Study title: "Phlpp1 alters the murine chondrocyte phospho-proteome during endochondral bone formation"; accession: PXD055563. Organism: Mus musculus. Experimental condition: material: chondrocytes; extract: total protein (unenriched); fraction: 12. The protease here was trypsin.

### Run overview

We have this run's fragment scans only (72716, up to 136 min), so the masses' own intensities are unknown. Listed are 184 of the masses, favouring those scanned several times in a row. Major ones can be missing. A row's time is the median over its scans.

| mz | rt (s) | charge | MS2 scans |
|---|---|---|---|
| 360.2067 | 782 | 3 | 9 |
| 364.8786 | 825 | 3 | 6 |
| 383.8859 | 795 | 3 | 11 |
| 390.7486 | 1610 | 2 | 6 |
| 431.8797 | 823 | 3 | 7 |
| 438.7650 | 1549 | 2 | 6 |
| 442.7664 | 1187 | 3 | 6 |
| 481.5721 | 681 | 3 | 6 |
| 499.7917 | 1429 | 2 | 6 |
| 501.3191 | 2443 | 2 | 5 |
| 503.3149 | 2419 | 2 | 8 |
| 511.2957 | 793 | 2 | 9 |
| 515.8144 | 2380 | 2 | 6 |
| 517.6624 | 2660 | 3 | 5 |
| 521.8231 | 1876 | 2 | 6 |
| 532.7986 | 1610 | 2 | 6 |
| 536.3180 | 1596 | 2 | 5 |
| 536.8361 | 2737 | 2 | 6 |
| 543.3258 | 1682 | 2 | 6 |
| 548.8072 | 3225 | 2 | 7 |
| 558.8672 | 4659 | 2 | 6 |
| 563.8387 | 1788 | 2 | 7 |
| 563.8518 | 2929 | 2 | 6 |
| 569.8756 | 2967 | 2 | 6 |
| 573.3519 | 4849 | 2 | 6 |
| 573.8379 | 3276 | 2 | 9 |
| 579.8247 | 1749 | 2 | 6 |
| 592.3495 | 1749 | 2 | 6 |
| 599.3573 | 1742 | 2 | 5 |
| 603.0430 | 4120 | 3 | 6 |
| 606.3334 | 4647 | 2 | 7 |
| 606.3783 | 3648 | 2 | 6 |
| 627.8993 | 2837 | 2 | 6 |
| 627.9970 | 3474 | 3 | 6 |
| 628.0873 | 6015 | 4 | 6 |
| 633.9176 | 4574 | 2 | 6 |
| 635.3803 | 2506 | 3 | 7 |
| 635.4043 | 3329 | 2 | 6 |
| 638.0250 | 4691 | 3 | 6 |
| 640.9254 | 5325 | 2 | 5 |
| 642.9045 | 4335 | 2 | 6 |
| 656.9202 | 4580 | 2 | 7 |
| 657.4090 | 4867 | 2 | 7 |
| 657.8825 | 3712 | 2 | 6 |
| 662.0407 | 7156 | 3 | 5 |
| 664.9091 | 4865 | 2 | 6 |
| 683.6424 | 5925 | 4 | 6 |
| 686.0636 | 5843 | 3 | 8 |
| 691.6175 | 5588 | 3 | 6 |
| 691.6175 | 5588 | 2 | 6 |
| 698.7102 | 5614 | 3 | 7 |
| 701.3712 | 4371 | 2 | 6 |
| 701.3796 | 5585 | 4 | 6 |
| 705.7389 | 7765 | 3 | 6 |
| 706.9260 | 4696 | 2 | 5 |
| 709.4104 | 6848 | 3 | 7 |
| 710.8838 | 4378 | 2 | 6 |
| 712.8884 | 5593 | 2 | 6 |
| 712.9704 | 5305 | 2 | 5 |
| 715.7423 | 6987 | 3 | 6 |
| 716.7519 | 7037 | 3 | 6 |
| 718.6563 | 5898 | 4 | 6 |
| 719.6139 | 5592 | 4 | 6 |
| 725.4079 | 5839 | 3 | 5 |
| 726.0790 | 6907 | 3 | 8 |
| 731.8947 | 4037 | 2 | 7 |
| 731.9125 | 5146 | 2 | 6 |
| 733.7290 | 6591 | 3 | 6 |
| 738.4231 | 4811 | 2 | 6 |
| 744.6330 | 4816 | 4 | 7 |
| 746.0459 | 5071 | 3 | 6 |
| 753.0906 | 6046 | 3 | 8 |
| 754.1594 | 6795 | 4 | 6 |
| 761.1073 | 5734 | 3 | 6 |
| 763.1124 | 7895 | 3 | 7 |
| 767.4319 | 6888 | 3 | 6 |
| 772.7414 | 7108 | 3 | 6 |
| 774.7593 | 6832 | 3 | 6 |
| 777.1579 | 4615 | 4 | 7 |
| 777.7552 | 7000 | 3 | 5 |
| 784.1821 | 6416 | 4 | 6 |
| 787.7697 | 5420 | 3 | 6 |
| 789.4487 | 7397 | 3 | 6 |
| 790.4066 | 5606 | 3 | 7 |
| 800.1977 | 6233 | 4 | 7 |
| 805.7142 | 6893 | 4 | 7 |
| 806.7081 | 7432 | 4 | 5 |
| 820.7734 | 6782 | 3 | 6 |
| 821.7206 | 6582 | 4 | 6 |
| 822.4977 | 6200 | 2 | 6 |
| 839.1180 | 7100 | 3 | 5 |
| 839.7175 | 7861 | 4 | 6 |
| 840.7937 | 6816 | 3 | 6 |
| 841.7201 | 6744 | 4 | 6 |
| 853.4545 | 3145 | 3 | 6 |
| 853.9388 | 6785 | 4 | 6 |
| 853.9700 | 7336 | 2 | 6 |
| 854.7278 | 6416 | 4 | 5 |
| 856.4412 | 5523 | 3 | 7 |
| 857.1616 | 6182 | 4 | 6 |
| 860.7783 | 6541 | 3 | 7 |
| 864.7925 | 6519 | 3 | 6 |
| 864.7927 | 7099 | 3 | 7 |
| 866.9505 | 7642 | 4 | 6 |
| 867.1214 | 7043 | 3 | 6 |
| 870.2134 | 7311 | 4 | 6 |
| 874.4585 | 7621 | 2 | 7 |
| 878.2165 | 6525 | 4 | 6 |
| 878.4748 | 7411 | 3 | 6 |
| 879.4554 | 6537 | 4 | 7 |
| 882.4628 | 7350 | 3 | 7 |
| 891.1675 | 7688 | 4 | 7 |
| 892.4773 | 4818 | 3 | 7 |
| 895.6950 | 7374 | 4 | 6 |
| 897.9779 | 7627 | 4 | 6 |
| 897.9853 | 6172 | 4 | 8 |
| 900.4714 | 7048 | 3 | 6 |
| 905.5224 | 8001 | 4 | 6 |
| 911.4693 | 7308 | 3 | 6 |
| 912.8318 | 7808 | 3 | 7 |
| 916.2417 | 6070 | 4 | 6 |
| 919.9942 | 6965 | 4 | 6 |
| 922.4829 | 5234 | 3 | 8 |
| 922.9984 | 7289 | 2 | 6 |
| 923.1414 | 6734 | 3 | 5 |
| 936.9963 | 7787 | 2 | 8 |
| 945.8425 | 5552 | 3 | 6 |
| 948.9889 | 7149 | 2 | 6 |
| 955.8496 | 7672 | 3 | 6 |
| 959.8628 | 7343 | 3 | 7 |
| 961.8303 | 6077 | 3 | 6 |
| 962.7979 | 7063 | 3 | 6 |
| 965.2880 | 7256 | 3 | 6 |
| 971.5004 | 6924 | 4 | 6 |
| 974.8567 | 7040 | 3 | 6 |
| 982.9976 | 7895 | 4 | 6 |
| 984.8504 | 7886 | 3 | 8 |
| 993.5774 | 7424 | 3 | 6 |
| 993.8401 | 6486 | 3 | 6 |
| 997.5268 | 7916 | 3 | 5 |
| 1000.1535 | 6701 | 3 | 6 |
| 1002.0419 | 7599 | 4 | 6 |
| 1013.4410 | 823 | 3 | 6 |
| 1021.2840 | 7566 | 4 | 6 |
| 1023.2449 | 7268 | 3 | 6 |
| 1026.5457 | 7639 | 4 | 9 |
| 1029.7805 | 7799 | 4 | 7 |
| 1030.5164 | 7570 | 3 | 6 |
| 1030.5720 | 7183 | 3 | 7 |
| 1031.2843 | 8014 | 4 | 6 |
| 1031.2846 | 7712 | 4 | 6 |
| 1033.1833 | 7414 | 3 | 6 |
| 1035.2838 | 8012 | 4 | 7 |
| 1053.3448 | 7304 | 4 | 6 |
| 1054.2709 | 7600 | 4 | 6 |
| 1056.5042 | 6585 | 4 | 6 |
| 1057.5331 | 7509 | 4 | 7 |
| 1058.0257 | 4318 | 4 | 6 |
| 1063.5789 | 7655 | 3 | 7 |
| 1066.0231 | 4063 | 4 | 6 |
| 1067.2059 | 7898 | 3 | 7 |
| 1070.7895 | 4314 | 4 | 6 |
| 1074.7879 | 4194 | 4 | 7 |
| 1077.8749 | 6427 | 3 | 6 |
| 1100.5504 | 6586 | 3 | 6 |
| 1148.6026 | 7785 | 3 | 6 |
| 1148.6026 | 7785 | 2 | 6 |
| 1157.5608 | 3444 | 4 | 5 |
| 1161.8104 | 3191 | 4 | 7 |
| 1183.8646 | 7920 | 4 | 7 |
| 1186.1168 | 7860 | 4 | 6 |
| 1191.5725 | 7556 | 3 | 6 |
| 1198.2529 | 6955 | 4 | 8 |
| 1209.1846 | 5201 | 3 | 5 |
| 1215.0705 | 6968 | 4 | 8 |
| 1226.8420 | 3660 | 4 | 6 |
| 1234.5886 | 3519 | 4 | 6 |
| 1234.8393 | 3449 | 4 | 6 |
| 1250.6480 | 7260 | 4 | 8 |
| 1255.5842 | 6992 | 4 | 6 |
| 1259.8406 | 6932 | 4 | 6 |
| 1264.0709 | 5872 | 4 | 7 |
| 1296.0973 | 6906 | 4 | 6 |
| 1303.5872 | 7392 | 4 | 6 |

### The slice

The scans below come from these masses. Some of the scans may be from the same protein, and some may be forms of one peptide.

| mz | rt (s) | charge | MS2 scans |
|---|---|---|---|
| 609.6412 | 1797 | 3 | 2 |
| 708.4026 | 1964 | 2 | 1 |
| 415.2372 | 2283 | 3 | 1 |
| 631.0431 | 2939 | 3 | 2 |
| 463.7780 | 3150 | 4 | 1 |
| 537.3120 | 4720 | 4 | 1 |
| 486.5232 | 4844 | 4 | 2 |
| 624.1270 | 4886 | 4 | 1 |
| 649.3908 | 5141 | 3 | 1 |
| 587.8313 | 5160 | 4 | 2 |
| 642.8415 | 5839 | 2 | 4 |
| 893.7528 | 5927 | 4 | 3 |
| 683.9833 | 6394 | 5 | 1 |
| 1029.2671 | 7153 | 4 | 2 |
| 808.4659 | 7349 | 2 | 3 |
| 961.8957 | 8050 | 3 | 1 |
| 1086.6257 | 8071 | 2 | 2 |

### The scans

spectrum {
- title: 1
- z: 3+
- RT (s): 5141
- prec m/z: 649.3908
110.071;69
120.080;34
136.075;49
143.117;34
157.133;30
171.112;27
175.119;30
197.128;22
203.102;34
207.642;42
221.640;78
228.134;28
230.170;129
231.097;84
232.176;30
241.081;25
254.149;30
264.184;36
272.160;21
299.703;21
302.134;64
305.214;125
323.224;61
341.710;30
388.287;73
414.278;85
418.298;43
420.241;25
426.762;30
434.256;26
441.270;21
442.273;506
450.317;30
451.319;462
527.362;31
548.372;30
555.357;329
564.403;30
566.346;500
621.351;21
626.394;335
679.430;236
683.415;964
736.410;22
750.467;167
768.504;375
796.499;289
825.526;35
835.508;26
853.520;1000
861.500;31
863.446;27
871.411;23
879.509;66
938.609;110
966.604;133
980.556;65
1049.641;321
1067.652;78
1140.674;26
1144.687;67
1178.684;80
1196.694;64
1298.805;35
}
Ranked matches:
* [TMTpro]-HLAGLGLTEAIDK[TMTpro] [very high]
Protein: Serpin H1 (Serpinh1, P19324)
Annotation: 451.319 = y1 +K[TMTpro], 566.346 = y2 +D, 679.430 = y3 +I, 750.467 = y4 +A, 879.509 = y5 +E, 980.556 = y6 +T, 442.273 = b1 +[TMTpro]-H, 221.640 = b1(2+), 555.357 = b2 +L, 626.394 = b3 +A, 683.415 = b4 +G, 796.499 = b5 +L, 853.520 = b6 +G, 966.604 = b7 +L, 1067.652 = b8 +T, 1196.694 = b9 +E, 861.500 = y5-18, 835.508 = b6-18, 1049.641 = b8-18, 1178.684 = b9-18, 414.278 = a1, 527.362 = a2, 768.504 = a5, 825.526 = a6, 938.609 = a7, 143.117 = int GL-28, 171.112 = int GL, 203.102 = int TE-28, 228.134 = int GLG, 231.097 = int TE, 254.149 = int GLT-18, 272.160 = int GLT, 302.134 = int TEA, 110.071 = imm H, 305.214 = intact tag

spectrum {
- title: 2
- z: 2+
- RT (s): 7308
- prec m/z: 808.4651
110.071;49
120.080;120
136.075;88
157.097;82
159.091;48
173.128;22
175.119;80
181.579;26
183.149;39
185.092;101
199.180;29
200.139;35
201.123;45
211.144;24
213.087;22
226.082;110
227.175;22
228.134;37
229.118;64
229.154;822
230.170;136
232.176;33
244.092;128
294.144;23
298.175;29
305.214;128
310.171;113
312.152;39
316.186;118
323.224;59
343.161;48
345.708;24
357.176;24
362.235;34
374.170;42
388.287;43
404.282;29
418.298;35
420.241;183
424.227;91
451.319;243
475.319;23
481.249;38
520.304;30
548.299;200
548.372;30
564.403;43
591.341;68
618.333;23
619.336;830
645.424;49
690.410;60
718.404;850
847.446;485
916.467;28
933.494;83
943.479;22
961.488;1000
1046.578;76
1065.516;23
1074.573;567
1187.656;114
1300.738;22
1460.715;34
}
Ranked matches:
* [TMTpro]-DQAVENILLSPL [very high]
Protein: Serpin H1 (Serpinh1, P19324)
Annotation: 229.154 = y2 +PL, 316.186 = y3 +S, 420.241 = b1 +[TMTpro]-D, 548.299 = b2 +Q, 619.336 = b3 +A, 718.404 = b4 +V, 847.446 = b5 +E, 961.488 = b6 +N, 1074.573 = b7 +I, 1187.656 = b8 +L, 1300.738 = b9 +L, 211.144 = y2-18, 298.175 = y3-18, 943.479 = b6-18, 520.304 = a2, 591.341 = a3, 690.410 = a4, 933.494 = a6, 1046.578 = a7, 157.097 = int SP-28, 173.128 = int LS-28, 185.092 = int SP, 199.180 = int IL-28, 200.139 = int NI-28, 201.123 = int LS, 226.082 = int EN-18, 227.175 = int IL, 228.134 = int NI, 229.118 = int VE, 244.092 = int EN, 343.161 = int VEN, 357.176 = int ENI, 305.214 = intact tag

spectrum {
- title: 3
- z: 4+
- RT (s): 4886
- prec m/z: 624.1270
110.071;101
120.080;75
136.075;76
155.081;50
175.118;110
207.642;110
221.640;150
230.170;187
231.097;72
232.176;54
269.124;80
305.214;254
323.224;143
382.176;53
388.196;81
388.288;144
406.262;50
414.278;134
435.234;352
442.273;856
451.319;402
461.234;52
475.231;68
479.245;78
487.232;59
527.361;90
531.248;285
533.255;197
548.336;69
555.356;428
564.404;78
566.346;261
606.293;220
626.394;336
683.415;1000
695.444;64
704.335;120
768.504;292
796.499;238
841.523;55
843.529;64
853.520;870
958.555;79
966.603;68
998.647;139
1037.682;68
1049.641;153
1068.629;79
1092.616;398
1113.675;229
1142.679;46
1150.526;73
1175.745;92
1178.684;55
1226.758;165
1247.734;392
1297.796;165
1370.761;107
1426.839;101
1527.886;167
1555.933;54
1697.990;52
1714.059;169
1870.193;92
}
Relative to scan 1, this peptide measures about 547.33 Da heavier. The peaks in common include that scan's b1(2+), b2, b3, b4, b5, b6, b7 and y1. Moved by the same mass: scan 1's y2 to 1113.675 (y4 here), y3 to 1226.758 (y5 here), y4 to 1297.796 (y6 here), y5 to 1426.839 (y7 here), y6 to 1527.886 (y8 here).
Ranked matches:
* [TMTpro]-HLAGLGLTEAIDK[TMTpro]N[Deamidated]K[TMTpro] [very high]
Protein: Serpin H1 (Serpinh1, P19324)
Annotation: 451.319 = y1 +K[TMTpro], 566.346 = y2 +N[Deamidated], 998.647 = y3 +K[TMTpro], 1113.675 = y4 +D, 1226.758 = y5 +I, 1297.796 = y6 +A, 1426.839 = y7 +E, 1527.886 = y8 +T, 1697.990 = y10 +GL, 442.273 = b1 +[TMTpro]-H, 221.640 = b1(2+), 555.356 = b2 +L, 626.394 = b3 +A, 683.415 = b4 +G, 796.499 = b5 +L, 853.520 = b6 +G, 966.603 = b7 +L, 548.336 = y4-18(2+), 1049.641 = b8-18, 1178.684 = b9-18, 414.278 = a1, 527.361 = a2, 768.504 = a5, 231.097 = int TE, 110.071 = imm H, 305.214 = intact tag

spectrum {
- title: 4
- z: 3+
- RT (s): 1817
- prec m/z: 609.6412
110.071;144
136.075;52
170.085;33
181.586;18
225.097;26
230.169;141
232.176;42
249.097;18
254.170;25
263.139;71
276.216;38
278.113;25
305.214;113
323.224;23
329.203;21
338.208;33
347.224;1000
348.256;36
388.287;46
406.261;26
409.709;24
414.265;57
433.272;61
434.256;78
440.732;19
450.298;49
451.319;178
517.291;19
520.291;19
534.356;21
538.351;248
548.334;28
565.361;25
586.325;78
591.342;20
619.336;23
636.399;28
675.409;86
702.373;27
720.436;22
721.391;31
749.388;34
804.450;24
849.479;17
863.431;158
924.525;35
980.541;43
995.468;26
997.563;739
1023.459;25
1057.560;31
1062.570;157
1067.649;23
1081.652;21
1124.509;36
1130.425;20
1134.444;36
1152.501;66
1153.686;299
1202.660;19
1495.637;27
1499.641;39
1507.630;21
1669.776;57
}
Ranked matches:
* [TMTpro]-QH[Oxidation]YNC[Carbamidomethyl]EHSK[TMTpro] [high]
Protein: Serpin H1 (Serpinh1, P19324)
Annotation: 451.319 = y1 +K[TMTpro], 538.351 = y2 +S, 675.409 = y3 +H, 338.208 = y3(2+), 804.450 = y4 +E, 433.272 = b1 +[TMTpro]-Q, 586.325 = b2 +H[Oxidation], 749.388 = b3 +Y, 863.431 = b4 +N, 1023.459 = b5 +C[Carbamidomethyl], 1152.501 = b6 +E, 329.203 = y3-18(2+), 721.391 = a3, 995.468 = a5, 1124.509 = a6, 110.071 = imm H, 136.075 = imm Y, 305.214 = intact tag

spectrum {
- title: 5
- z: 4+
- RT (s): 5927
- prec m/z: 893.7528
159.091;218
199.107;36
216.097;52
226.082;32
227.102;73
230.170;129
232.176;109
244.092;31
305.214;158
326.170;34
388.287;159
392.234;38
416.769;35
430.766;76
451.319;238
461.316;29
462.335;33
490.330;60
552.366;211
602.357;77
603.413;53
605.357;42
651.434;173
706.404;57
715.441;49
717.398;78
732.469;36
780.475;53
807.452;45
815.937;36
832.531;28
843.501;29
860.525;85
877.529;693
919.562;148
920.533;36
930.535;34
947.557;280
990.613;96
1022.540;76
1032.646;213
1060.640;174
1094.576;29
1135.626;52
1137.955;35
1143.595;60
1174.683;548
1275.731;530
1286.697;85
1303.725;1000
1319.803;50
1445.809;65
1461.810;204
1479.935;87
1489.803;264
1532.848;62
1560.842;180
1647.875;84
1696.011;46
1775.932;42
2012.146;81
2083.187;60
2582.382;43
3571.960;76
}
Ranked matches:
* [TMTpro]-RSALQSINEWASQTTDGK[TMTpro]LPEVTK[TMTpro] [very high]
Protein: Serpin H1 (Serpinh1, P19324)
Annotation: 451.319 = y1 +K[TMTpro], 552.366 = y2 +T, 651.434 = y3 +V, 780.475 = y4 +E, 877.529 = y5 +P, 990.613 = y6 +L, 1479.935 = y8 +GK[TMTpro], 1696.011 = y10 +TD, 2012.146 = y13 +SQT, 2083.187 = y14 +A, 461.316 = b1 +[TMTpro]-R, 732.469 = b4 +SAL, 860.525 = b5 +Q, 430.766 = b5(2+), 947.557 = b6 +S, 1060.640 = b7 +I, 1174.683 = b8 +N, 1303.725 = b9 +E, 1489.803 = b10 +W, 1560.842 = b11 +A, 1647.875 = b12 +S, 1775.932 = b13 +Q, 2582.382 = b18, 602.357 = b3-17, 715.441 = b4-17, 843.501 = b5-17, 930.535 = b6-17, 1286.697 = b9-17, 832.531 = a5, 919.562 = a6, 1032.646 = a7, 1275.731 = a9, 1461.810 = a10, 1532.848 = a11, 3571.960 = precursor, 199.107 = int PE-28, 216.097 = int QS, 226.082 = int NE-18, 227.102 = int PE, 244.092 = int NE, 326.170 = int PEV, 462.335 = int GK[TMTpro]-28, 490.330 = int GK[TMTpro], 603.413 = int GK[TMTpro]L, 605.357 = int DGK[TMTpro], 706.404 = int TDGK[TMTpro], 159.091 = imm W, 305.214 = intact tag

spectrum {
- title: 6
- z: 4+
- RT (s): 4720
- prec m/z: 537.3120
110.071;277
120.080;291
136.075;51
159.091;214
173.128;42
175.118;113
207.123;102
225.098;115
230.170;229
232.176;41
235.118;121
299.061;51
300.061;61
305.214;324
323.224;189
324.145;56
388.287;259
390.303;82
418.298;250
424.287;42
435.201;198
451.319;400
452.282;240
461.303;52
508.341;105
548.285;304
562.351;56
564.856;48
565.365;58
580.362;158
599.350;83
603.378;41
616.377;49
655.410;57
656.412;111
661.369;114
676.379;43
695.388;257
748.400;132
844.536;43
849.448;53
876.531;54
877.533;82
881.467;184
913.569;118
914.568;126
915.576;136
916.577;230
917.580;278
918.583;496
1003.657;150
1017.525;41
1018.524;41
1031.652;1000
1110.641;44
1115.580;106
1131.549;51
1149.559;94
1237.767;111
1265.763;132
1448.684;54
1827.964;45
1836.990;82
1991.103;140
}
Ranked matches:
* [TMTpro]-FFK[TMTpro]PHWDEK[TMTpro] [very high]
Protein: Serpin H1 (Serpinh1, P19324)
Annotation: 451.319 = y1 +K[TMTpro], 580.362 = y2 +E, 695.388 = y3 +D, 881.467 = y4 +W, 1018.524 = y5 +H, 1115.580 = y6 +P, 452.282 = b1 +[TMTpro]-F, 599.350 = b2 +F, 1031.652 = b3 +K[TMTpro], 564.856 = b4(2+) +P, 1265.763 = b5 +H, 562.351 = y2-18, 424.287 = a1, 1003.657 = a3, 1237.767 = a5, 110.071 = imm H, 120.080 = imm F, 159.091 = imm W, 305.214 = intact tag

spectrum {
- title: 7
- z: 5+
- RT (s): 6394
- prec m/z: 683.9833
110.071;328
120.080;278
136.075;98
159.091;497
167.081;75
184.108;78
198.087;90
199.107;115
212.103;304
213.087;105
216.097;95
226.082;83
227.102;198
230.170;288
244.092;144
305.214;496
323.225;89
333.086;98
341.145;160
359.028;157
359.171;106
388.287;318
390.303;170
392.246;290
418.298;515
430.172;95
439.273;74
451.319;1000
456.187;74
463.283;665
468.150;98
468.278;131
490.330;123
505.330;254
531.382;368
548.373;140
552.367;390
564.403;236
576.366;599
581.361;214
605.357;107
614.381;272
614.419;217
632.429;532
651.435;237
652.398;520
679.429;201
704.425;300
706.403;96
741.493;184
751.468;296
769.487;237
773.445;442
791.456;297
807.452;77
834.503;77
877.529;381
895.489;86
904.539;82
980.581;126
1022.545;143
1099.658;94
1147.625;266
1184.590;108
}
Relative to scan 5, the neutral mass is about 156.10 Da lighter. The peaks in common include that scan's y1, y2, y3 and y5. Moved by the same mass: that scan's b4 to 576.366 (b3 here), b5 to 704.425 (b4 here), b6 to 791.456 (b5 here), b7 to 904.539 (b6 here), b9 to 1147.625 (b8 here).
Ranked matches:
* [TMTpro]-SALQSINEWASQTTDGK[TMTpro]LPEVTK[TMTpro] [very high]
Protein: Serpin H1 (Serpinh1, P19324)
Annotation: 451.319 = y1 +K[TMTpro], 552.367 = y2 +T, 651.435 = y3 +V, 877.529 = y5 +PE, 439.273 = y5(2+), 392.246 = b1 +[TMTpro]-S, 463.283 = b2 +A, 576.366 = b3 +L, 704.425 = b4 +Q, 791.456 = b5 +S, 904.539 = b6 +I, 1147.625 = b8 +NE, 773.445 = b5-18, 548.373 = a3, 430.172 = int NEW, 605.357 = int DGK[TMTpro], 706.403 = int TDGK[TMTpro], 159.091 = imm W, 305.214 = intact tag

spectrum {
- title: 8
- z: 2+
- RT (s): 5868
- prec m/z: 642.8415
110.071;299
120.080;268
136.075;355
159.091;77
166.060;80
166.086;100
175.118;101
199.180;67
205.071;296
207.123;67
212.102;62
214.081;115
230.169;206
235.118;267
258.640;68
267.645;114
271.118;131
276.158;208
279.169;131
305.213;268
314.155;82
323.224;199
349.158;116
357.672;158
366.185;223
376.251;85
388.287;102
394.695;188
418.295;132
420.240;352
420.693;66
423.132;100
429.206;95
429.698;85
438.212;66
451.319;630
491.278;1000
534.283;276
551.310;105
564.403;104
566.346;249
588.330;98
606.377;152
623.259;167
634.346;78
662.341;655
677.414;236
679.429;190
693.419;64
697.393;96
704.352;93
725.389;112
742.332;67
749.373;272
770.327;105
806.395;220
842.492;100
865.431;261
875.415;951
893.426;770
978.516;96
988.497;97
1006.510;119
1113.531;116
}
Ranked matches:
* [TMTpro]-DNQSGSLLF [very high]
Protein: Serpin H1 (Serpinh1, P19324)
Annotation: 166.086 = y1 +F, 279.169 = y2 +L, 865.431 = y8, 420.240 = b1 +[TMTpro]-D, 534.283 = b2 +N, 662.341 = b3 +Q, 749.373 = b4 +S, 806.395 = b5 +G, 893.426 = b6 +S, 1006.510 = b7 +L, 875.415 = b6-18, 988.497 = b7-18, 634.346 = a3, 978.516 = a7, 120.080 = imm F, 305.213 = intact tag

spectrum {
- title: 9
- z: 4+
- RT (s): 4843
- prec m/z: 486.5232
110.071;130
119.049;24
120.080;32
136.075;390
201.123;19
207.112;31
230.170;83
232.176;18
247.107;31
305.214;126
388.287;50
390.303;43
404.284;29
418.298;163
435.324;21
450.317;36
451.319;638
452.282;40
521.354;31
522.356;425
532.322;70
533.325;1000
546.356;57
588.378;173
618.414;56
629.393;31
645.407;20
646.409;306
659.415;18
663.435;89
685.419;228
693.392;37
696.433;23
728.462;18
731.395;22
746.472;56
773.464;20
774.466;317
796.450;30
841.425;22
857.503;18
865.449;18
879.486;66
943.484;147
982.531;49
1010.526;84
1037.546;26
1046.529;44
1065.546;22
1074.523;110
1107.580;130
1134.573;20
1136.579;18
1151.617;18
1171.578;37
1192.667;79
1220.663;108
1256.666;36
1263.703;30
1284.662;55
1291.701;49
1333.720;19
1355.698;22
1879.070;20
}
Ranked matches:
* [TMTpro]-LQM[Oxidation]VEMPLAHK[TMTpro] + a sodium ion in place of a proton (+21.982 Da) (site open) [high]
Protein: Serpin H1 (Serpinh1, P19324)
Annotation: 451.319 = y1 +K[TMTpro], 588.378 = y2 +H, 659.415 = y3 +A, 1151.617 = y7, 418.298 = b1 +[TMTpro]-L, 546.356 = b2 +Q, 693.392 = b3 +M[Oxidation], 943.484 = b5 +VE[Cation:Na], 1074.523 = b6 +M, 1171.578 = b7 +P, 1284.662 = b8 +L, 1355.698 = b9 +A, 1333.720 = y9-64, 629.393 = b3-64, 728.462 = b4-64, 879.486 = b5-64, 1010.526 = b6-64, 1107.580 = b7-64, 1220.663 = b8-64, 1291.701 = b9-64, 390.303 = a1, 1046.529 = a6, 1256.666 = a8, 110.071 = imm H, 305.214 = intact tag

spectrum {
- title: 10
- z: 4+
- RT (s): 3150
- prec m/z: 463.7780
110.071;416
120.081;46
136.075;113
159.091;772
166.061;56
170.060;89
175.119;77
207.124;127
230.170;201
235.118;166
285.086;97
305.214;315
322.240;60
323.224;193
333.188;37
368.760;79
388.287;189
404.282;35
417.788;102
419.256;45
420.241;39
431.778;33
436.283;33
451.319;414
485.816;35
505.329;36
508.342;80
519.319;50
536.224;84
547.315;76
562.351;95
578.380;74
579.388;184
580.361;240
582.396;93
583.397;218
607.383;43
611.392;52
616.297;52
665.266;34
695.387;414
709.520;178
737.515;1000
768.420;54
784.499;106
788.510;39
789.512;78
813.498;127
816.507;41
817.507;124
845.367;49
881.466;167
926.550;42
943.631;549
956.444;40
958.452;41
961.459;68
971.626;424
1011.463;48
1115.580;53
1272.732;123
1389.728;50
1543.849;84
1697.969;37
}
Compared with scan 6, this peptide measures about 294.14 Da lighter. Shared peaks include scan 6's y1, y2, y3, y4 and y6. Shifted by that mass, divided by the ion's charge: scan 6's b3 to 737.515 (b1 here), b4(2+) to 417.788 (b2(2+) here), b5 to 971.626 (b3 here).
Ranked matches:
* [TMTpro]-K[TMTpro]PHWDEK[TMTpro] [very high]
Protein: Serpin H1 (Serpinh1, P19324)
Annotation: 451.319 = y1 +K[TMTpro], 580.361 = y2 +E, 695.387 = y3 +D, 881.466 = y4 +W, 1115.580 = y6 +PH, 737.515 = b1 +[TMTpro]-K[TMTpro], 417.788 = b2(2+) +P, 971.626 = b3 +H, 1272.732 = b5 +WD, 562.351 = y2-18, 709.520 = a1, 943.631 = a3, 926.550 = precursor(2+), 207.124 = int PH-28, 235.118 = int PH, 536.224 = int PHWD, 665.266 = int PHWDE, 110.071 = imm H, 159.091 = imm W, 305.214 = intact tag

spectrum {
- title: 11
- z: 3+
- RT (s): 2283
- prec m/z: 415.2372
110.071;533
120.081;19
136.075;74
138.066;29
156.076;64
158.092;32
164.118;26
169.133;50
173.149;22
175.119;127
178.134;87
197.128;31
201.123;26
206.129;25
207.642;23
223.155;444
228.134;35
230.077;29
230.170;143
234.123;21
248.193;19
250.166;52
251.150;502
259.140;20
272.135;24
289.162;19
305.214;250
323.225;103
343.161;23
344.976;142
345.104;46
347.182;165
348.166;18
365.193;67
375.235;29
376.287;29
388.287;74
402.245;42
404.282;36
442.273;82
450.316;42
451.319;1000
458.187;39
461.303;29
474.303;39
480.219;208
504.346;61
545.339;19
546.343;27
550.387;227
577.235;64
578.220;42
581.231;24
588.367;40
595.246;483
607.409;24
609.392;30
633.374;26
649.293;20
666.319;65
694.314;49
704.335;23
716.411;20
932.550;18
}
Ranked matches:
* HLNDDVVK[TMTpro] [very high]
Protein: Caveolin-1 (Cav1, P49817)
Annotation: 451.319 = y1 +K[TMTpro], 550.387 = y2 +V, 251.150 = b2 +HL, 365.193 = b3 +N, 480.219 = b4 +D, 595.246 = b5 +D, 694.314 = b6 +V, 347.182 = b3-18, 348.166 = b3-17, 577.235 = b5-18, 578.220 = b5-17, 223.155 = a2, 666.319 = a6, 228.134 = int LN, 230.077 = int ND, 343.161 = int LND, 345.104 = int NDD, 458.187 = int LNDD, 110.071 = imm H, 305.214 = intact tag

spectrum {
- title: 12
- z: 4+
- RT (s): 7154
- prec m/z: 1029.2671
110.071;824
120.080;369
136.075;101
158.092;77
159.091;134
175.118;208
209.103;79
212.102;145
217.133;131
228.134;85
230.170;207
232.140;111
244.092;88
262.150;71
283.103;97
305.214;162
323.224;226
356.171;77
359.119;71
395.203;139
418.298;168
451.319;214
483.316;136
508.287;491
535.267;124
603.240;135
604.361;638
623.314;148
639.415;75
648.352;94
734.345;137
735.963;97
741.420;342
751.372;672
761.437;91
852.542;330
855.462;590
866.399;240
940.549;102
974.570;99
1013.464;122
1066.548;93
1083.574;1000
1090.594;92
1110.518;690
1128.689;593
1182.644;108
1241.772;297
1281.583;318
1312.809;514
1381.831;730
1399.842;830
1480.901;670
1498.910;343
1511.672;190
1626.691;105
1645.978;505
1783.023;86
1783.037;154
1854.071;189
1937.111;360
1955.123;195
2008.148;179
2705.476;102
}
Ranked matches:
* [TMTpro]-K[TMTpro]DLYLASVFHATAFEWDTEGNPFDQDIYGR [very high]
Protein: Serpin H1 (Serpinh1, P19324)
Annotation: 175.118 = y1 +R, 232.140 = y2 +G, 395.203 = y3 +Y, 508.287 = y4 +I, 623.314 = y5 +D, 751.372 = y6 +Q, 866.399 = y7 +D, 1013.464 = y8 +F, 1110.518 = y9 +P, 1281.583 = y11 +GN, 1511.672 = y13 +TE, 1626.691 = y14 +D, 852.542 = b2 +[TMTpro]-K[TMTpro]D, 483.316 = b3(2+) +L, 1128.689 = b4 +Y, 1241.772 = b5 +L, 1312.809 = b6 +A, 1399.842 = b7 +S, 1498.910 = b8 +V, 1645.978 = b9 +F, 1783.037 = b10 +H, 1854.071 = b11 +A, 1955.123 = b12 +T, 158.092 = y1-17, 734.345 = y6-17, 1381.831 = b7-18, 1480.901 = b8-18, 1937.111 = b12-18, 2008.148 = b13-18, 209.103 = int HA, 212.102 = int NP, 244.092 = int DQ, 356.171 = int FHA, 359.119 = int DQD, 603.240 = int PFDQD, 110.071 = imm H, 120.080 = imm F, 136.075 = imm Y, 159.091 = imm W, 305.214 = intact tag

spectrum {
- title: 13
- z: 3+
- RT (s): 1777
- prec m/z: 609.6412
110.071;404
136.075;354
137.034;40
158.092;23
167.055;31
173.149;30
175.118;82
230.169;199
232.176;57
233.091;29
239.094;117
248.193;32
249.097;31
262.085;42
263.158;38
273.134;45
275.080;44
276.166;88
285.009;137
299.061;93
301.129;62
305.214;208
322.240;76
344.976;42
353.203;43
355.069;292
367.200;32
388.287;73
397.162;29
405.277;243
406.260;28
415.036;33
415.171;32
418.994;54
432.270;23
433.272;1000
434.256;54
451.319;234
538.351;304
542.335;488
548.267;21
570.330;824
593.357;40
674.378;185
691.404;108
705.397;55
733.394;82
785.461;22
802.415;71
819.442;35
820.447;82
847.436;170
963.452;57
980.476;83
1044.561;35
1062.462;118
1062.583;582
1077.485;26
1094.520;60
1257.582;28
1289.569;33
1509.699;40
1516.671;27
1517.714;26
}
Same precursor as scan 4. A modification may sit on another residue here, which would move the fragments between the two sites. The peaks in common include scan 4's b1, y1 and y2.
Ranked matches:
* [TMTpro]-QHYNC[Carbamidomethyl]EH[Oxidation]SK[TMTpro] [high]
Protein: Serpin H1 (Serpinh1, P19324)
Annotation: 451.319 = y1 +K[TMTpro], 538.351 = y2 +S, 691.404 = y3 +H[Oxidation], 820.447 = y4 +E, 980.476 = y5 +C[Carbamidomethyl], 1094.520 = y6 +N, 1257.582 = y7 +Y, 433.272 = b1 +[TMTpro]-Q, 570.330 = b2 +H, 733.394 = b3 +Y, 367.200 = b3(2+), 847.436 = b4 +N, 1289.569 = b7 +C[Carbamidomethyl]EH[Oxidation], 674.378 = y3-17, 963.452 = y5-17, 1077.485 = y6-17, 405.277 = a1, 542.335 = a2, 705.397 = a3, 819.442 = a4, 273.134 = int HY-28, 275.080 = int NC[Carbamidomethyl], 301.129 = int HY, 415.171 = int HYN, 110.071 = imm H, 136.075 = imm Y, 305.214 = intact tag

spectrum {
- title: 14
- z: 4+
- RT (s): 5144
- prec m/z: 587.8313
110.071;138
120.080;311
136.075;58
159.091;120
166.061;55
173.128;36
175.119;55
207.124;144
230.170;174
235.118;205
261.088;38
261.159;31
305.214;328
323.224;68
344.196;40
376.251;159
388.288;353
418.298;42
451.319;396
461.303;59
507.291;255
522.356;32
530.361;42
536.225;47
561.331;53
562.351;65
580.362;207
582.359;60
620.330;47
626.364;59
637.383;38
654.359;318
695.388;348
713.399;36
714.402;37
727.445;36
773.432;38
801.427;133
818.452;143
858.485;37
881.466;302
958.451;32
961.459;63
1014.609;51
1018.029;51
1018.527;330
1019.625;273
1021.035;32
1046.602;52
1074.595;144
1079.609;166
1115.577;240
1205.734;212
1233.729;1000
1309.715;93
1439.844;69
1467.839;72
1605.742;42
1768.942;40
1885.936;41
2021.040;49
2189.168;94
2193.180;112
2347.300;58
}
Against scan 6, the neutral mass is about 202.08 Da heavier. The peaks in common include that scan's y1, y2, y3, y4, y5 and y6. Shifted by that mass: that scan's b1 to 654.359 (b3 here), b2 to 801.427 (b4 here), b3 to 1233.729 (b5 here), b5 to 1467.839 (b7 here).
Ranked matches:
* [TMTpro]-AMFFK[TMTpro]PHWDEK[TMTpro] [very high]
Protein: Serpin H1 (Serpinh1, P19324)
Annotation: 451.319 = y1 +K[TMTpro], 580.362 = y2 +E, 695.388 = y3 +D, 881.466 = y4 +W, 1018.527 = y5 +H, 1115.577 = y6 +P, 376.251 = b1 +[TMTpro]-A, 507.291 = b2 +M, 654.359 = b3 +F, 801.427 = b4 +F, 1233.729 = b5 +K[TMTpro], 1467.839 = b7 +PH, 1768.942 = b9 +WD, 562.351 = y2-18, 818.452 = b8-18(2+), 626.364 = a3, 773.432 = a4, 1205.734 = a5, 1439.844 = a7, 207.124 = int PH-28, 235.118 = int PH, 530.361 = int K[TMTpro]P, 536.225 = int PHWD, 727.445 = int FFK[TMTpro], 858.485 = int MFFK[TMTpro], 110.071 = imm H, 120.080 = imm F, 159.091 = imm W, 305.214 = intact tag

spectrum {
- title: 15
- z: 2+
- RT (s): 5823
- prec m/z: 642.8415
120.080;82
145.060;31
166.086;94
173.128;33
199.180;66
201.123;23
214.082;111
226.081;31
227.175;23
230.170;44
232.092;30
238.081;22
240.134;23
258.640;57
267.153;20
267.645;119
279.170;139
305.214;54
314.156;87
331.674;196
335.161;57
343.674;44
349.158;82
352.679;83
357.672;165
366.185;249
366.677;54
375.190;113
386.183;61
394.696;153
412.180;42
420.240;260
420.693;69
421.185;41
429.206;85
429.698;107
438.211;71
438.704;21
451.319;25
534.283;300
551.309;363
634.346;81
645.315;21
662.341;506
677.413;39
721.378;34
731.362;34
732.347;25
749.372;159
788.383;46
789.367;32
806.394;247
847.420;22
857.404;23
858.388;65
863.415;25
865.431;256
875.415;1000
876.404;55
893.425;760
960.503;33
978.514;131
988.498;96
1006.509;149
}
Same precursor as scan 8. The peaks in common include scan 8's b3, b4, b5, b6, b7, y1, y2 and y8.
Ranked matches:
* [TMTpro]-DNQSGSLLF [very high]
Protein: Serpin H1 (Serpinh1, P19324)
Annotation: 166.086 = y1 +F, 279.170 = y2 +L, 865.431 = y8, 420.240 = b1 +[TMTpro]-D, 534.283 = b2 +N, 662.341 = b3 +Q, 749.372 = b4 +S, 806.394 = b5 +G, 893.425 = b6 +S, 1006.509 = b7 +L, 645.315 = b3-17, 731.362 = b4-18, 732.347 = b4-17, 788.383 = b5-18, 789.367 = b5-17, 875.415 = b6-18, 876.404 = b6-17, 988.498 = b7-18, 634.346 = a3, 721.378 = a4, 978.514 = a7, 145.060 = int SG, 173.128 = int SL-28, 199.180 = int LL-28, 201.123 = int SL, 214.082 = int SGS-18, 227.175 = int LL, 232.092 = int SGS, 120.080 = imm F, 305.214 = intact tag

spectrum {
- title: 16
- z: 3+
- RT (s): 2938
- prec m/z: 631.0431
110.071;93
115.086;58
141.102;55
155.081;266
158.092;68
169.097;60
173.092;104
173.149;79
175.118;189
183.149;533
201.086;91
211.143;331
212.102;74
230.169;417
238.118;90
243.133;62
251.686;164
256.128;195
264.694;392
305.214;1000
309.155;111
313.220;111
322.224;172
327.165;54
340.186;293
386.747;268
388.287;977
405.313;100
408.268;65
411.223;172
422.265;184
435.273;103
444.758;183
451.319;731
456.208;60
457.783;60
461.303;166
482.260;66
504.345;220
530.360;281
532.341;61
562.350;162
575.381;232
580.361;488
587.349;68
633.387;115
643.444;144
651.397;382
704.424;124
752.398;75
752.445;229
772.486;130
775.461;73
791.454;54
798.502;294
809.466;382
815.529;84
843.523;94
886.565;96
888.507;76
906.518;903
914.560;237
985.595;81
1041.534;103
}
Ranked matches:
* K[TMTpro]PLEAAAPGTAEK[TMTpro] [high]
Protein: Serpin H1 (Serpinh1, P19324)
Annotation: 451.319 = y1 +K[TMTpro], 580.361 = y2 +E, 651.397 = y3 +A, 752.445 = y4 +T, 809.466 = y5 +G, 906.518 = y6 +P, 530.360 = b2 +K[TMTpro]P, 643.444 = b3 +L, 322.224 = b3(2+), 772.486 = b4 +E, 386.747 = b4(2+), 843.523 = b5 +A, 422.265 = b5(2+), 914.560 = b6 +A, 457.783 = b6(2+), 985.595 = b7 +A, 562.350 = y2-18, 633.387 = y3-18, 791.454 = y5-18, 888.507 = y6-18, 444.758 = y6-18(2+), 313.220 = b3-18(2+), 405.313 = a1, 815.529 = a5, 886.565 = a6, 141.102 = int AP-28, 155.081 = int PG, 169.097 = int AP, 173.092 = int TA, 183.149 = int PL-28, 201.086 = int EA, 211.143 = int PL, 238.118 = int PGT-18, 243.133 = int LE, 256.128 = int PGT, 327.165 = int APGT, 340.186 = int PLE, 411.223 = int PLEA, 456.208 = int PGTAE, 482.260 = int PLEAA, 305.214 = intact tag

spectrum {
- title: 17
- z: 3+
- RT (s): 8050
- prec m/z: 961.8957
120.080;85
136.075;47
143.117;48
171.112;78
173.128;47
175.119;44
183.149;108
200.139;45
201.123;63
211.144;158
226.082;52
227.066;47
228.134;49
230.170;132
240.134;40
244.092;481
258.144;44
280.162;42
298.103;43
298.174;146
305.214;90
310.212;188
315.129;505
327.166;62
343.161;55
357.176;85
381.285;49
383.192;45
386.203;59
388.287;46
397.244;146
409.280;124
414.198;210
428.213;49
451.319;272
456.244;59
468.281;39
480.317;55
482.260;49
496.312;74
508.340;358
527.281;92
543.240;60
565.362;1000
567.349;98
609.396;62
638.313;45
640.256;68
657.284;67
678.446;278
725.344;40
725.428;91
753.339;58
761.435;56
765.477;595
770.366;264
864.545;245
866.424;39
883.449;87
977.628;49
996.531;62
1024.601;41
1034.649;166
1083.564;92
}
Ranked matches:
* DQAVENILLSPLVVASSLGLVSLGGK[TMTpro] [very high]
Protein: Serpin H1 (Serpinh1, P19324)
Annotation: 451.319 = y1 +K[TMTpro], 508.340 = y2 +G, 565.362 = y3 +G, 678.446 = y4 +L, 765.477 = y5 +S, 864.545 = y6 +V, 977.628 = y7 +L, 1034.649 = y8 +G, 244.092 = b2 +DQ, 315.129 = b3 +A, 414.198 = b4 +V, 543.240 = b5 +E, 657.284 = b6 +N, 770.366 = b7 +I, 883.449 = b8 +L, 996.531 = b9 +L, 1083.564 = b10 +S, 480.317 = y7-18(2+), 226.082 = b2-18, 227.066 = b2-17, 298.103 = b3-17, 640.256 = b6-17, 753.339 = b7-17, 866.424 = b8-17, 386.203 = a4, 143.117 = int AV-28, 171.112 = int AV, 173.128 = int LS-28, 183.149 = int PL-28, 200.139 = int NI-28, 201.123 = int LS, 211.144 = int PL, 228.134 = int NI, 240.134 = int VAS-18, 258.144 = int VAS, 298.174 = int LSP, 310.212 = int PLV, 343.161 = int VEN, 357.176 = int ENI, 397.244 = int SPLV, 409.280 = int PLVV, 428.213 = int QAVE, 456.244 = int VENI, 567.349 = int PLVVAS, 305.214 = intact tag

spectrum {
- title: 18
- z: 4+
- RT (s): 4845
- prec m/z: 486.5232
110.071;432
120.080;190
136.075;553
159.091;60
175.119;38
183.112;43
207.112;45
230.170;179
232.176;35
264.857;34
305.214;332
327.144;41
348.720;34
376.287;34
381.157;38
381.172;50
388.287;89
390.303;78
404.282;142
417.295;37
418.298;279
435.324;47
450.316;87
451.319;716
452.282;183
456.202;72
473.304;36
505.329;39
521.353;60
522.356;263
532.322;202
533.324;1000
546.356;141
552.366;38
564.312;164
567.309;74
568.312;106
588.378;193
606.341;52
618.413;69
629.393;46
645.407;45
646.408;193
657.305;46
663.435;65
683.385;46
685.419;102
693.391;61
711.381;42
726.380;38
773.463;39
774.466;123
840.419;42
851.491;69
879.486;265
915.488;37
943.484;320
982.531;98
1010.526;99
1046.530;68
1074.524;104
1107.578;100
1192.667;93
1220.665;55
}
The same precursor as scan 9 and at about the same time. Recurring here: that scan's b1, b2, b3, b5, b6, y1 and y2.
Ranked matches:
* [TMTpro]-LQM[Oxidation]VEMPLAHK[TMTpro] and a sodium ion in place of a proton (+21.982 Da), position not fixed by the fragments [high]
Protein: Serpin H1 (Serpinh1, P19324)
Annotation: 451.319 = y1 +K[TMTpro], 588.378 = y2 +H, 418.298 = b1 +[TMTpro]-L, 546.356 = b2 +Q, 693.391 = b3 +M[Oxidation], 943.484 = b5 +VE[Cation:Na], 1074.524 = b6 +M, 567.309 = y7-18(2+), 629.393 = b3-64, 879.486 = b5-64, 1010.526 = b6-64, 1107.578 = b7-64, 1220.665 = b8-64, 390.303 = a1, 915.488 = a5, 1046.530 = a6, 110.071 = imm H, 305.214 = intact tag

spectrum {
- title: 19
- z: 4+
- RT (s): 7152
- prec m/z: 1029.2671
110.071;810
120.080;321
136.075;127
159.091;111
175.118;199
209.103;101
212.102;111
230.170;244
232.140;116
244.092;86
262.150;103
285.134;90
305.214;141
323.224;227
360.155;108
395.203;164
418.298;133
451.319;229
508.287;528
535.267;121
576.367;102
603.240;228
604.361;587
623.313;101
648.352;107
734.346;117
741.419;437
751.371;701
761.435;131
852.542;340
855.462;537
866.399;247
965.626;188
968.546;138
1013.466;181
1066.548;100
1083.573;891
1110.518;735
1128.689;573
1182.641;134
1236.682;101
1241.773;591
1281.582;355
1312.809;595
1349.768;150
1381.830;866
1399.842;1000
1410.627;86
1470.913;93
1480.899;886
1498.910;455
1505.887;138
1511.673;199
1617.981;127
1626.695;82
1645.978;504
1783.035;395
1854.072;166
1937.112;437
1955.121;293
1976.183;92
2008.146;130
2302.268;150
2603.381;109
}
Same precursor as scan 12 and at about the same time. Shared peaks include scan 12's y5, y6, y7, y8, y9, y11, y13 and y14.
Ranked matches:
* [TMTpro]-K[TMTpro]DLYLASVFHATAFEWDTEGNPFDQDIYGR [very high]
Protein: Serpin H1 (Serpinh1, P19324)
Annotation: 175.118 = y1 +R, 232.140 = y2 +G, 395.203 = y3 +Y, 508.287 = y4 +I, 623.313 = y5 +D, 751.371 = y6 +Q, 866.399 = y7 +D, 1013.466 = y8 +F, 1110.518 = y9 +P, 1281.582 = y11 +GN, 1410.627 = y12 +E, 1511.673 = y13 +T, 1626.695 = y14 +D, 852.542 = b2 +[TMTpro]-K[TMTpro]D, 965.626 = b3 +L, 1128.689 = b4 +Y, 1241.773 = b5 +L, 1312.809 = b6 +A, 1399.842 = b7 +S, 1498.910 = b8 +V, 1645.978 = b9 +F, 1783.035 = b10 +H, 1854.072 = b11 +A, 1955.121 = b12 +T, 2302.268 = b15 +AFE, 2603.381 = b17 +WD, 734.346 = y6-17, 1381.830 = b7-18, 1480.899 = b8-18, 1937.112 = b12-18, 2008.146 = b13-18, 1470.913 = a8, 1617.981 = a9, 209.103 = int HA, 212.102 = int NP, 244.092 = int DQ, 285.134 = int FH, 360.155 = int PFD, 603.240 = int PFDQD, 110.071 = imm H, 120.080 = imm F, 136.075 = imm Y, 159.091 = imm W, 305.214 = intact tag

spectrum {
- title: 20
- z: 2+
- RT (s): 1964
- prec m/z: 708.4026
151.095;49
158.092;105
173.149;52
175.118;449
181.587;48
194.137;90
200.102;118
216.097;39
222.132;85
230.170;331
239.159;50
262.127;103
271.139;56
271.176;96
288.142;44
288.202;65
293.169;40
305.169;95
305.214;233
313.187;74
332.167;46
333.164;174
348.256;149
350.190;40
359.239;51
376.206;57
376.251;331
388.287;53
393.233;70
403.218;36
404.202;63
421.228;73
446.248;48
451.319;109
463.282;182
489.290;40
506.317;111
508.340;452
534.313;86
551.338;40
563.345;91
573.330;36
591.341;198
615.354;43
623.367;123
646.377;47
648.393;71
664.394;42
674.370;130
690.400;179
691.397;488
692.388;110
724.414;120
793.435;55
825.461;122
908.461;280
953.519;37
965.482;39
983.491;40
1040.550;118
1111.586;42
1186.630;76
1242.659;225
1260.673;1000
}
Ranked matches:
* [TMTpro]-ASQTTDGK[TMTpro] [very high]
Protein: Serpin H1 (Serpinh1, P19324)
Annotation: 451.319 = y1 +K[TMTpro], 508.340 = y2 +G, 623.367 = y3 +D, 724.414 = y4 +T, 825.461 = y5 +T, 953.519 = y6 +Q, 1040.550 = y7 +S, 376.251 = b1 +[TMTpro]-A, 463.282 = b2 +S, 591.341 = b3 +Q, 692.388 = b4 +T, 793.435 = b5 +T, 908.461 = b6 +D, 965.482 = b7 +G, 573.330 = b3-18, 674.370 = b4-18, 348.256 = a1, 563.345 = a3, 664.394 = a4, 305.214 = intact tag

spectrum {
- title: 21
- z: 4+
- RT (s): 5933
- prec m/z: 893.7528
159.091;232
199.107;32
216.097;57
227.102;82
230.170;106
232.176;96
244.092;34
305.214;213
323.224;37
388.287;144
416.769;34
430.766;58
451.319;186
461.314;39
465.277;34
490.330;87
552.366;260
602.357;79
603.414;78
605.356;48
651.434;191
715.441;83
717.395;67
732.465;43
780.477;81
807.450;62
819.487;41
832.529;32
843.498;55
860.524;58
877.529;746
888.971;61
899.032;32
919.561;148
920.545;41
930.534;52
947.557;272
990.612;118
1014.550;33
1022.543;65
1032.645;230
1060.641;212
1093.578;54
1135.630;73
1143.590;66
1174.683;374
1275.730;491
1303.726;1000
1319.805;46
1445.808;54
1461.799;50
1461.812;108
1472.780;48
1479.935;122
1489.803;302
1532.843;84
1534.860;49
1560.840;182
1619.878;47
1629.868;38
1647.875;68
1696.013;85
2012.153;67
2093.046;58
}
Same precursor as scan 5 and at about the same time. The peaks in common include scan 5's y2, y3, y4, y5, y6, y8, y10 and y13.
Ranked matches:
* [TMTpro]-RSALQSINEWASQTTDGK[TMTpro]LPEVTK[TMTpro] [very high]
Protein: Serpin H1 (Serpinh1, P19324)
Annotation: 451.319 = y1 +K[TMTpro], 552.366 = y2 +T, 651.434 = y3 +V, 780.477 = y4 +E, 877.529 = y5 +P, 990.612 = y6 +L, 1479.935 = y8 +GK[TMTpro], 1696.013 = y10 +TD, 899.032 = y11(2+) +T, 2012.153 = y13 +SQ, 461.314 = b1 +[TMTpro]-R, 732.465 = b4 +SAL, 860.524 = b5 +Q, 430.766 = b5(2+), 947.557 = b6 +S, 1060.641 = b7 +I, 1174.683 = b8 +N, 1303.726 = b9 +E, 1489.803 = b10 +W, 1560.840 = b11 +A, 1647.875 = b12 +S, 2093.046 = b16, 602.357 = b3-17, 715.441 = b4-17, 843.498 = b5-17, 930.534 = b6-17, 465.277 = b6-18(2+), 1472.780 = b10-17, 1629.868 = b12-18, 832.529 = a5, 919.561 = a6, 1032.645 = a7, 1275.730 = a9, 1461.812 = a10, 1532.843 = a11, 1619.878 = a12, 199.107 = int PE-28, 216.097 = int QS, 227.102 = int PE, 244.092 = int NE, 490.330 = int GK[TMTpro], 603.414 = int GK[TMTpro]L, 605.356 = int DGK[TMTpro], 159.091 = imm W, 305.214 = intact tag

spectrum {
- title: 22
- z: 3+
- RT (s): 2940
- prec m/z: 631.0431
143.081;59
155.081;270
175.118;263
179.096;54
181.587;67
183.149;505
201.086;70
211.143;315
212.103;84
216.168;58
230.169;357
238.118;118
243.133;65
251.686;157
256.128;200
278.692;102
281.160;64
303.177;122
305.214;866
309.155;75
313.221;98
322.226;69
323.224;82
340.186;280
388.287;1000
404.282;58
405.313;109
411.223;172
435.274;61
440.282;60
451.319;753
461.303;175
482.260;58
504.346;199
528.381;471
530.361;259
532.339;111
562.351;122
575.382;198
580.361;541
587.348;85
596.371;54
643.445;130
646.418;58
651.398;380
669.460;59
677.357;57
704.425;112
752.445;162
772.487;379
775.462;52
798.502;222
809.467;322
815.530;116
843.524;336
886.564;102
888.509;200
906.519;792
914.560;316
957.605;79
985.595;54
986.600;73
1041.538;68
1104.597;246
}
The same precursor as scan 16 and at about the same time. The peaks in common include scan 16's b6, b7, y1, y2, y3, y4, y5 and y6.
Ranked matches:
* K[TMTpro]PLEAAAPGTAEK[TMTpro] [very high]
Protein: Serpin H1 (Serpinh1, P19324)
Annotation: 451.319 = y1 +K[TMTpro], 580.361 = y2 +E, 651.398 = y3 +A, 752.445 = y4 +T, 809.467 = y5 +G, 906.519 = y6 +P, 530.361 = b2 +K[TMTpro]P, 643.445 = b3 +L, 322.226 = b3(2+), 772.487 = b4 +E, 843.524 = b5 +A, 914.560 = b6 +A, 985.595 = b7 +A, 562.351 = y2-18, 888.509 = y6-18, 313.221 = b3-18(2+), 405.313 = a1, 815.530 = a5, 886.564 = a6, 957.605 = a7, 238.118 = int PGT-18, 256.128 = int PGT, 340.186 = int PLE, 411.223 = int PLEA, 482.260 = int PLEAA, 305.214 = intact tag

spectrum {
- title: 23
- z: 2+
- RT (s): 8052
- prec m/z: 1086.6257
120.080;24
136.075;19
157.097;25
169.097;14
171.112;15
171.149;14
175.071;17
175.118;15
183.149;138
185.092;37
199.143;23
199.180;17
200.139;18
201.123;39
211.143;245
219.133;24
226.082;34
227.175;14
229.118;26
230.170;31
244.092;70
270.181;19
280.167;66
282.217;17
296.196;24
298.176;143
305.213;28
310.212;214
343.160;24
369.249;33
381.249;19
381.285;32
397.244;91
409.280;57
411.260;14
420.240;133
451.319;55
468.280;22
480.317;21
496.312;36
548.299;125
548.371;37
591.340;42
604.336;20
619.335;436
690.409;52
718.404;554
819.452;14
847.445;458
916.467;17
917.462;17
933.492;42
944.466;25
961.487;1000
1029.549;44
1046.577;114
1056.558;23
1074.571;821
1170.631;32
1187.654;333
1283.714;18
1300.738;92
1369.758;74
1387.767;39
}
Against scan 2, this peptide measures about 556.32 Da heavier. Shared peaks include that scan's b2, b3, b4, b5, b6, b7, b8 and b9.
Ranked matches:
* [TMTpro]-DQAVENILLSPLVVASSL [very high]
Protein: Serpin H1 (Serpinh1, P19324)
Annotation: 219.133 = y2 +SL, 420.240 = b1 +[TMTpro]-D, 548.299 = b2 +Q, 619.335 = b3 +A, 718.404 = b4 +V, 847.445 = b5 +E, 961.487 = b6 +N, 1074.571 = b7 +I, 1187.654 = b8 +L, 1300.738 = b9 +L, 1387.767 = b10 +S, 201.123 = y2-18, 944.466 = b6-17, 1056.558 = b7-18, 1170.631 = b8-17, 1283.714 = b9-17, 1369.758 = b10-18, 591.340 = a3, 690.409 = a4, 819.452 = a5, 933.492 = a6, 1046.577 = a7, 157.097 = int SP-28, 171.112 = int AV, 171.149 = int VV-28, 175.071 = int SS, 183.149 = int PL-28, 185.092 = int SP, 199.143 = int VV, 199.180 = int IL-28, 211.143 = int PL, 226.082 = int EN-18, 227.175 = int IL, 229.118 = int VE, 244.092 = int EN, 270.181 = int VVA, 280.167 = int LSP-18, 298.176 = int LSP, 310.212 = int PLV, 343.160 = int VEN, 397.244 = int SPLV, 409.280 = int PLVV, 411.260 = int LLSP, 480.317 = int PLVVA, 305.213 = intact tag

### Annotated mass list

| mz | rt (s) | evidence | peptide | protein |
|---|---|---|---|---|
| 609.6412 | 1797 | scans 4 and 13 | [TMTpro]-QHYNC[Carbamidomethyl]EH[Oxidation]SK[TMTpro] | Serpinh1 |
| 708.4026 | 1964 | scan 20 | [TMTpro]-ASQTTDGK[TMTpro] | Serpinh1 |
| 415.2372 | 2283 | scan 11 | HLNDDVVK[TMTpro] | Cav1 |
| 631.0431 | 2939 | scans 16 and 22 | K[TMTpro]PLEAAAPGTAEK[TMTpro] | Serpinh1 |
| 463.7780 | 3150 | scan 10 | [TMTpro]-K[TMTpro]PHWDEK[TMTpro] | Serpinh1 |
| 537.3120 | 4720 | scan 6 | [TMTpro]-FFK[TMTpro]PHWDEK[TMTpro] | Serpinh1 |
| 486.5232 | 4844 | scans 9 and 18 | [TMTpro]-LQM[Oxidation]VEMPLAHK[TMTpro] with a sodium ion in place of a proton (+21.982 Da) (unlocalised) | Serpinh1 |
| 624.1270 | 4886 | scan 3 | [TMTpro]-HLAGLGLTEAIDK[TMTpro]N[Deamidated]K[TMTpro] | Serpinh1 |
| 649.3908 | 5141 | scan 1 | [TMTpro]-HLAGLGLTEAIDK[TMTpro] | Serpinh1 |
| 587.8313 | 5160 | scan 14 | [TMTpro]-AMFFK[TMTpro]PHWDEK[TMTpro] | Serpinh1 |
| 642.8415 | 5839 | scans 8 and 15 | [TMTpro]-DNQSGSLLF | Serpinh1 |
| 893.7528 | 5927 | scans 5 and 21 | [TMTpro]-RSALQSINEWASQTTDGK[TMTpro]LPEVTK[TMTpro] | Serpinh1 |
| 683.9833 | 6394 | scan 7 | [TMTpro]-SALQSINEWASQTTDGK[TMTpro]LPEVTK[TMTpro] | Serpinh1 |
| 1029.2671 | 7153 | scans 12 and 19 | [TMTpro]-K[TMTpro]DLYLASVFHATAFEWDTEGNPFDQDIYGR | Serpinh1 |
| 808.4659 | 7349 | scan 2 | [TMTpro]-DQAVENILLSPL | Serpinh1 |
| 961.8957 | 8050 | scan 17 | DQAVENILLSPLVVASSLGLVSLGGK[TMTpro] | Serpinh1 |
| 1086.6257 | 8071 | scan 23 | [TMTpro]-DQAVENILLSPLVVASSL | Serpinh1 |

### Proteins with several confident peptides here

- Scans 1, 2, 3, 4, 5, 6, 7, 8, 9, 10, 12, 13, 14, 15, 16, 17, 18, 19, 20, 21, 22 and 23: 16 peptides of Serpin H1 (Serpinh1, P19324). These scans cover residues 22-34, 60-85, 151-159, 166-189, 202-212, 252-262, 319-333, 343-372 and 393-401 of its 417 residues.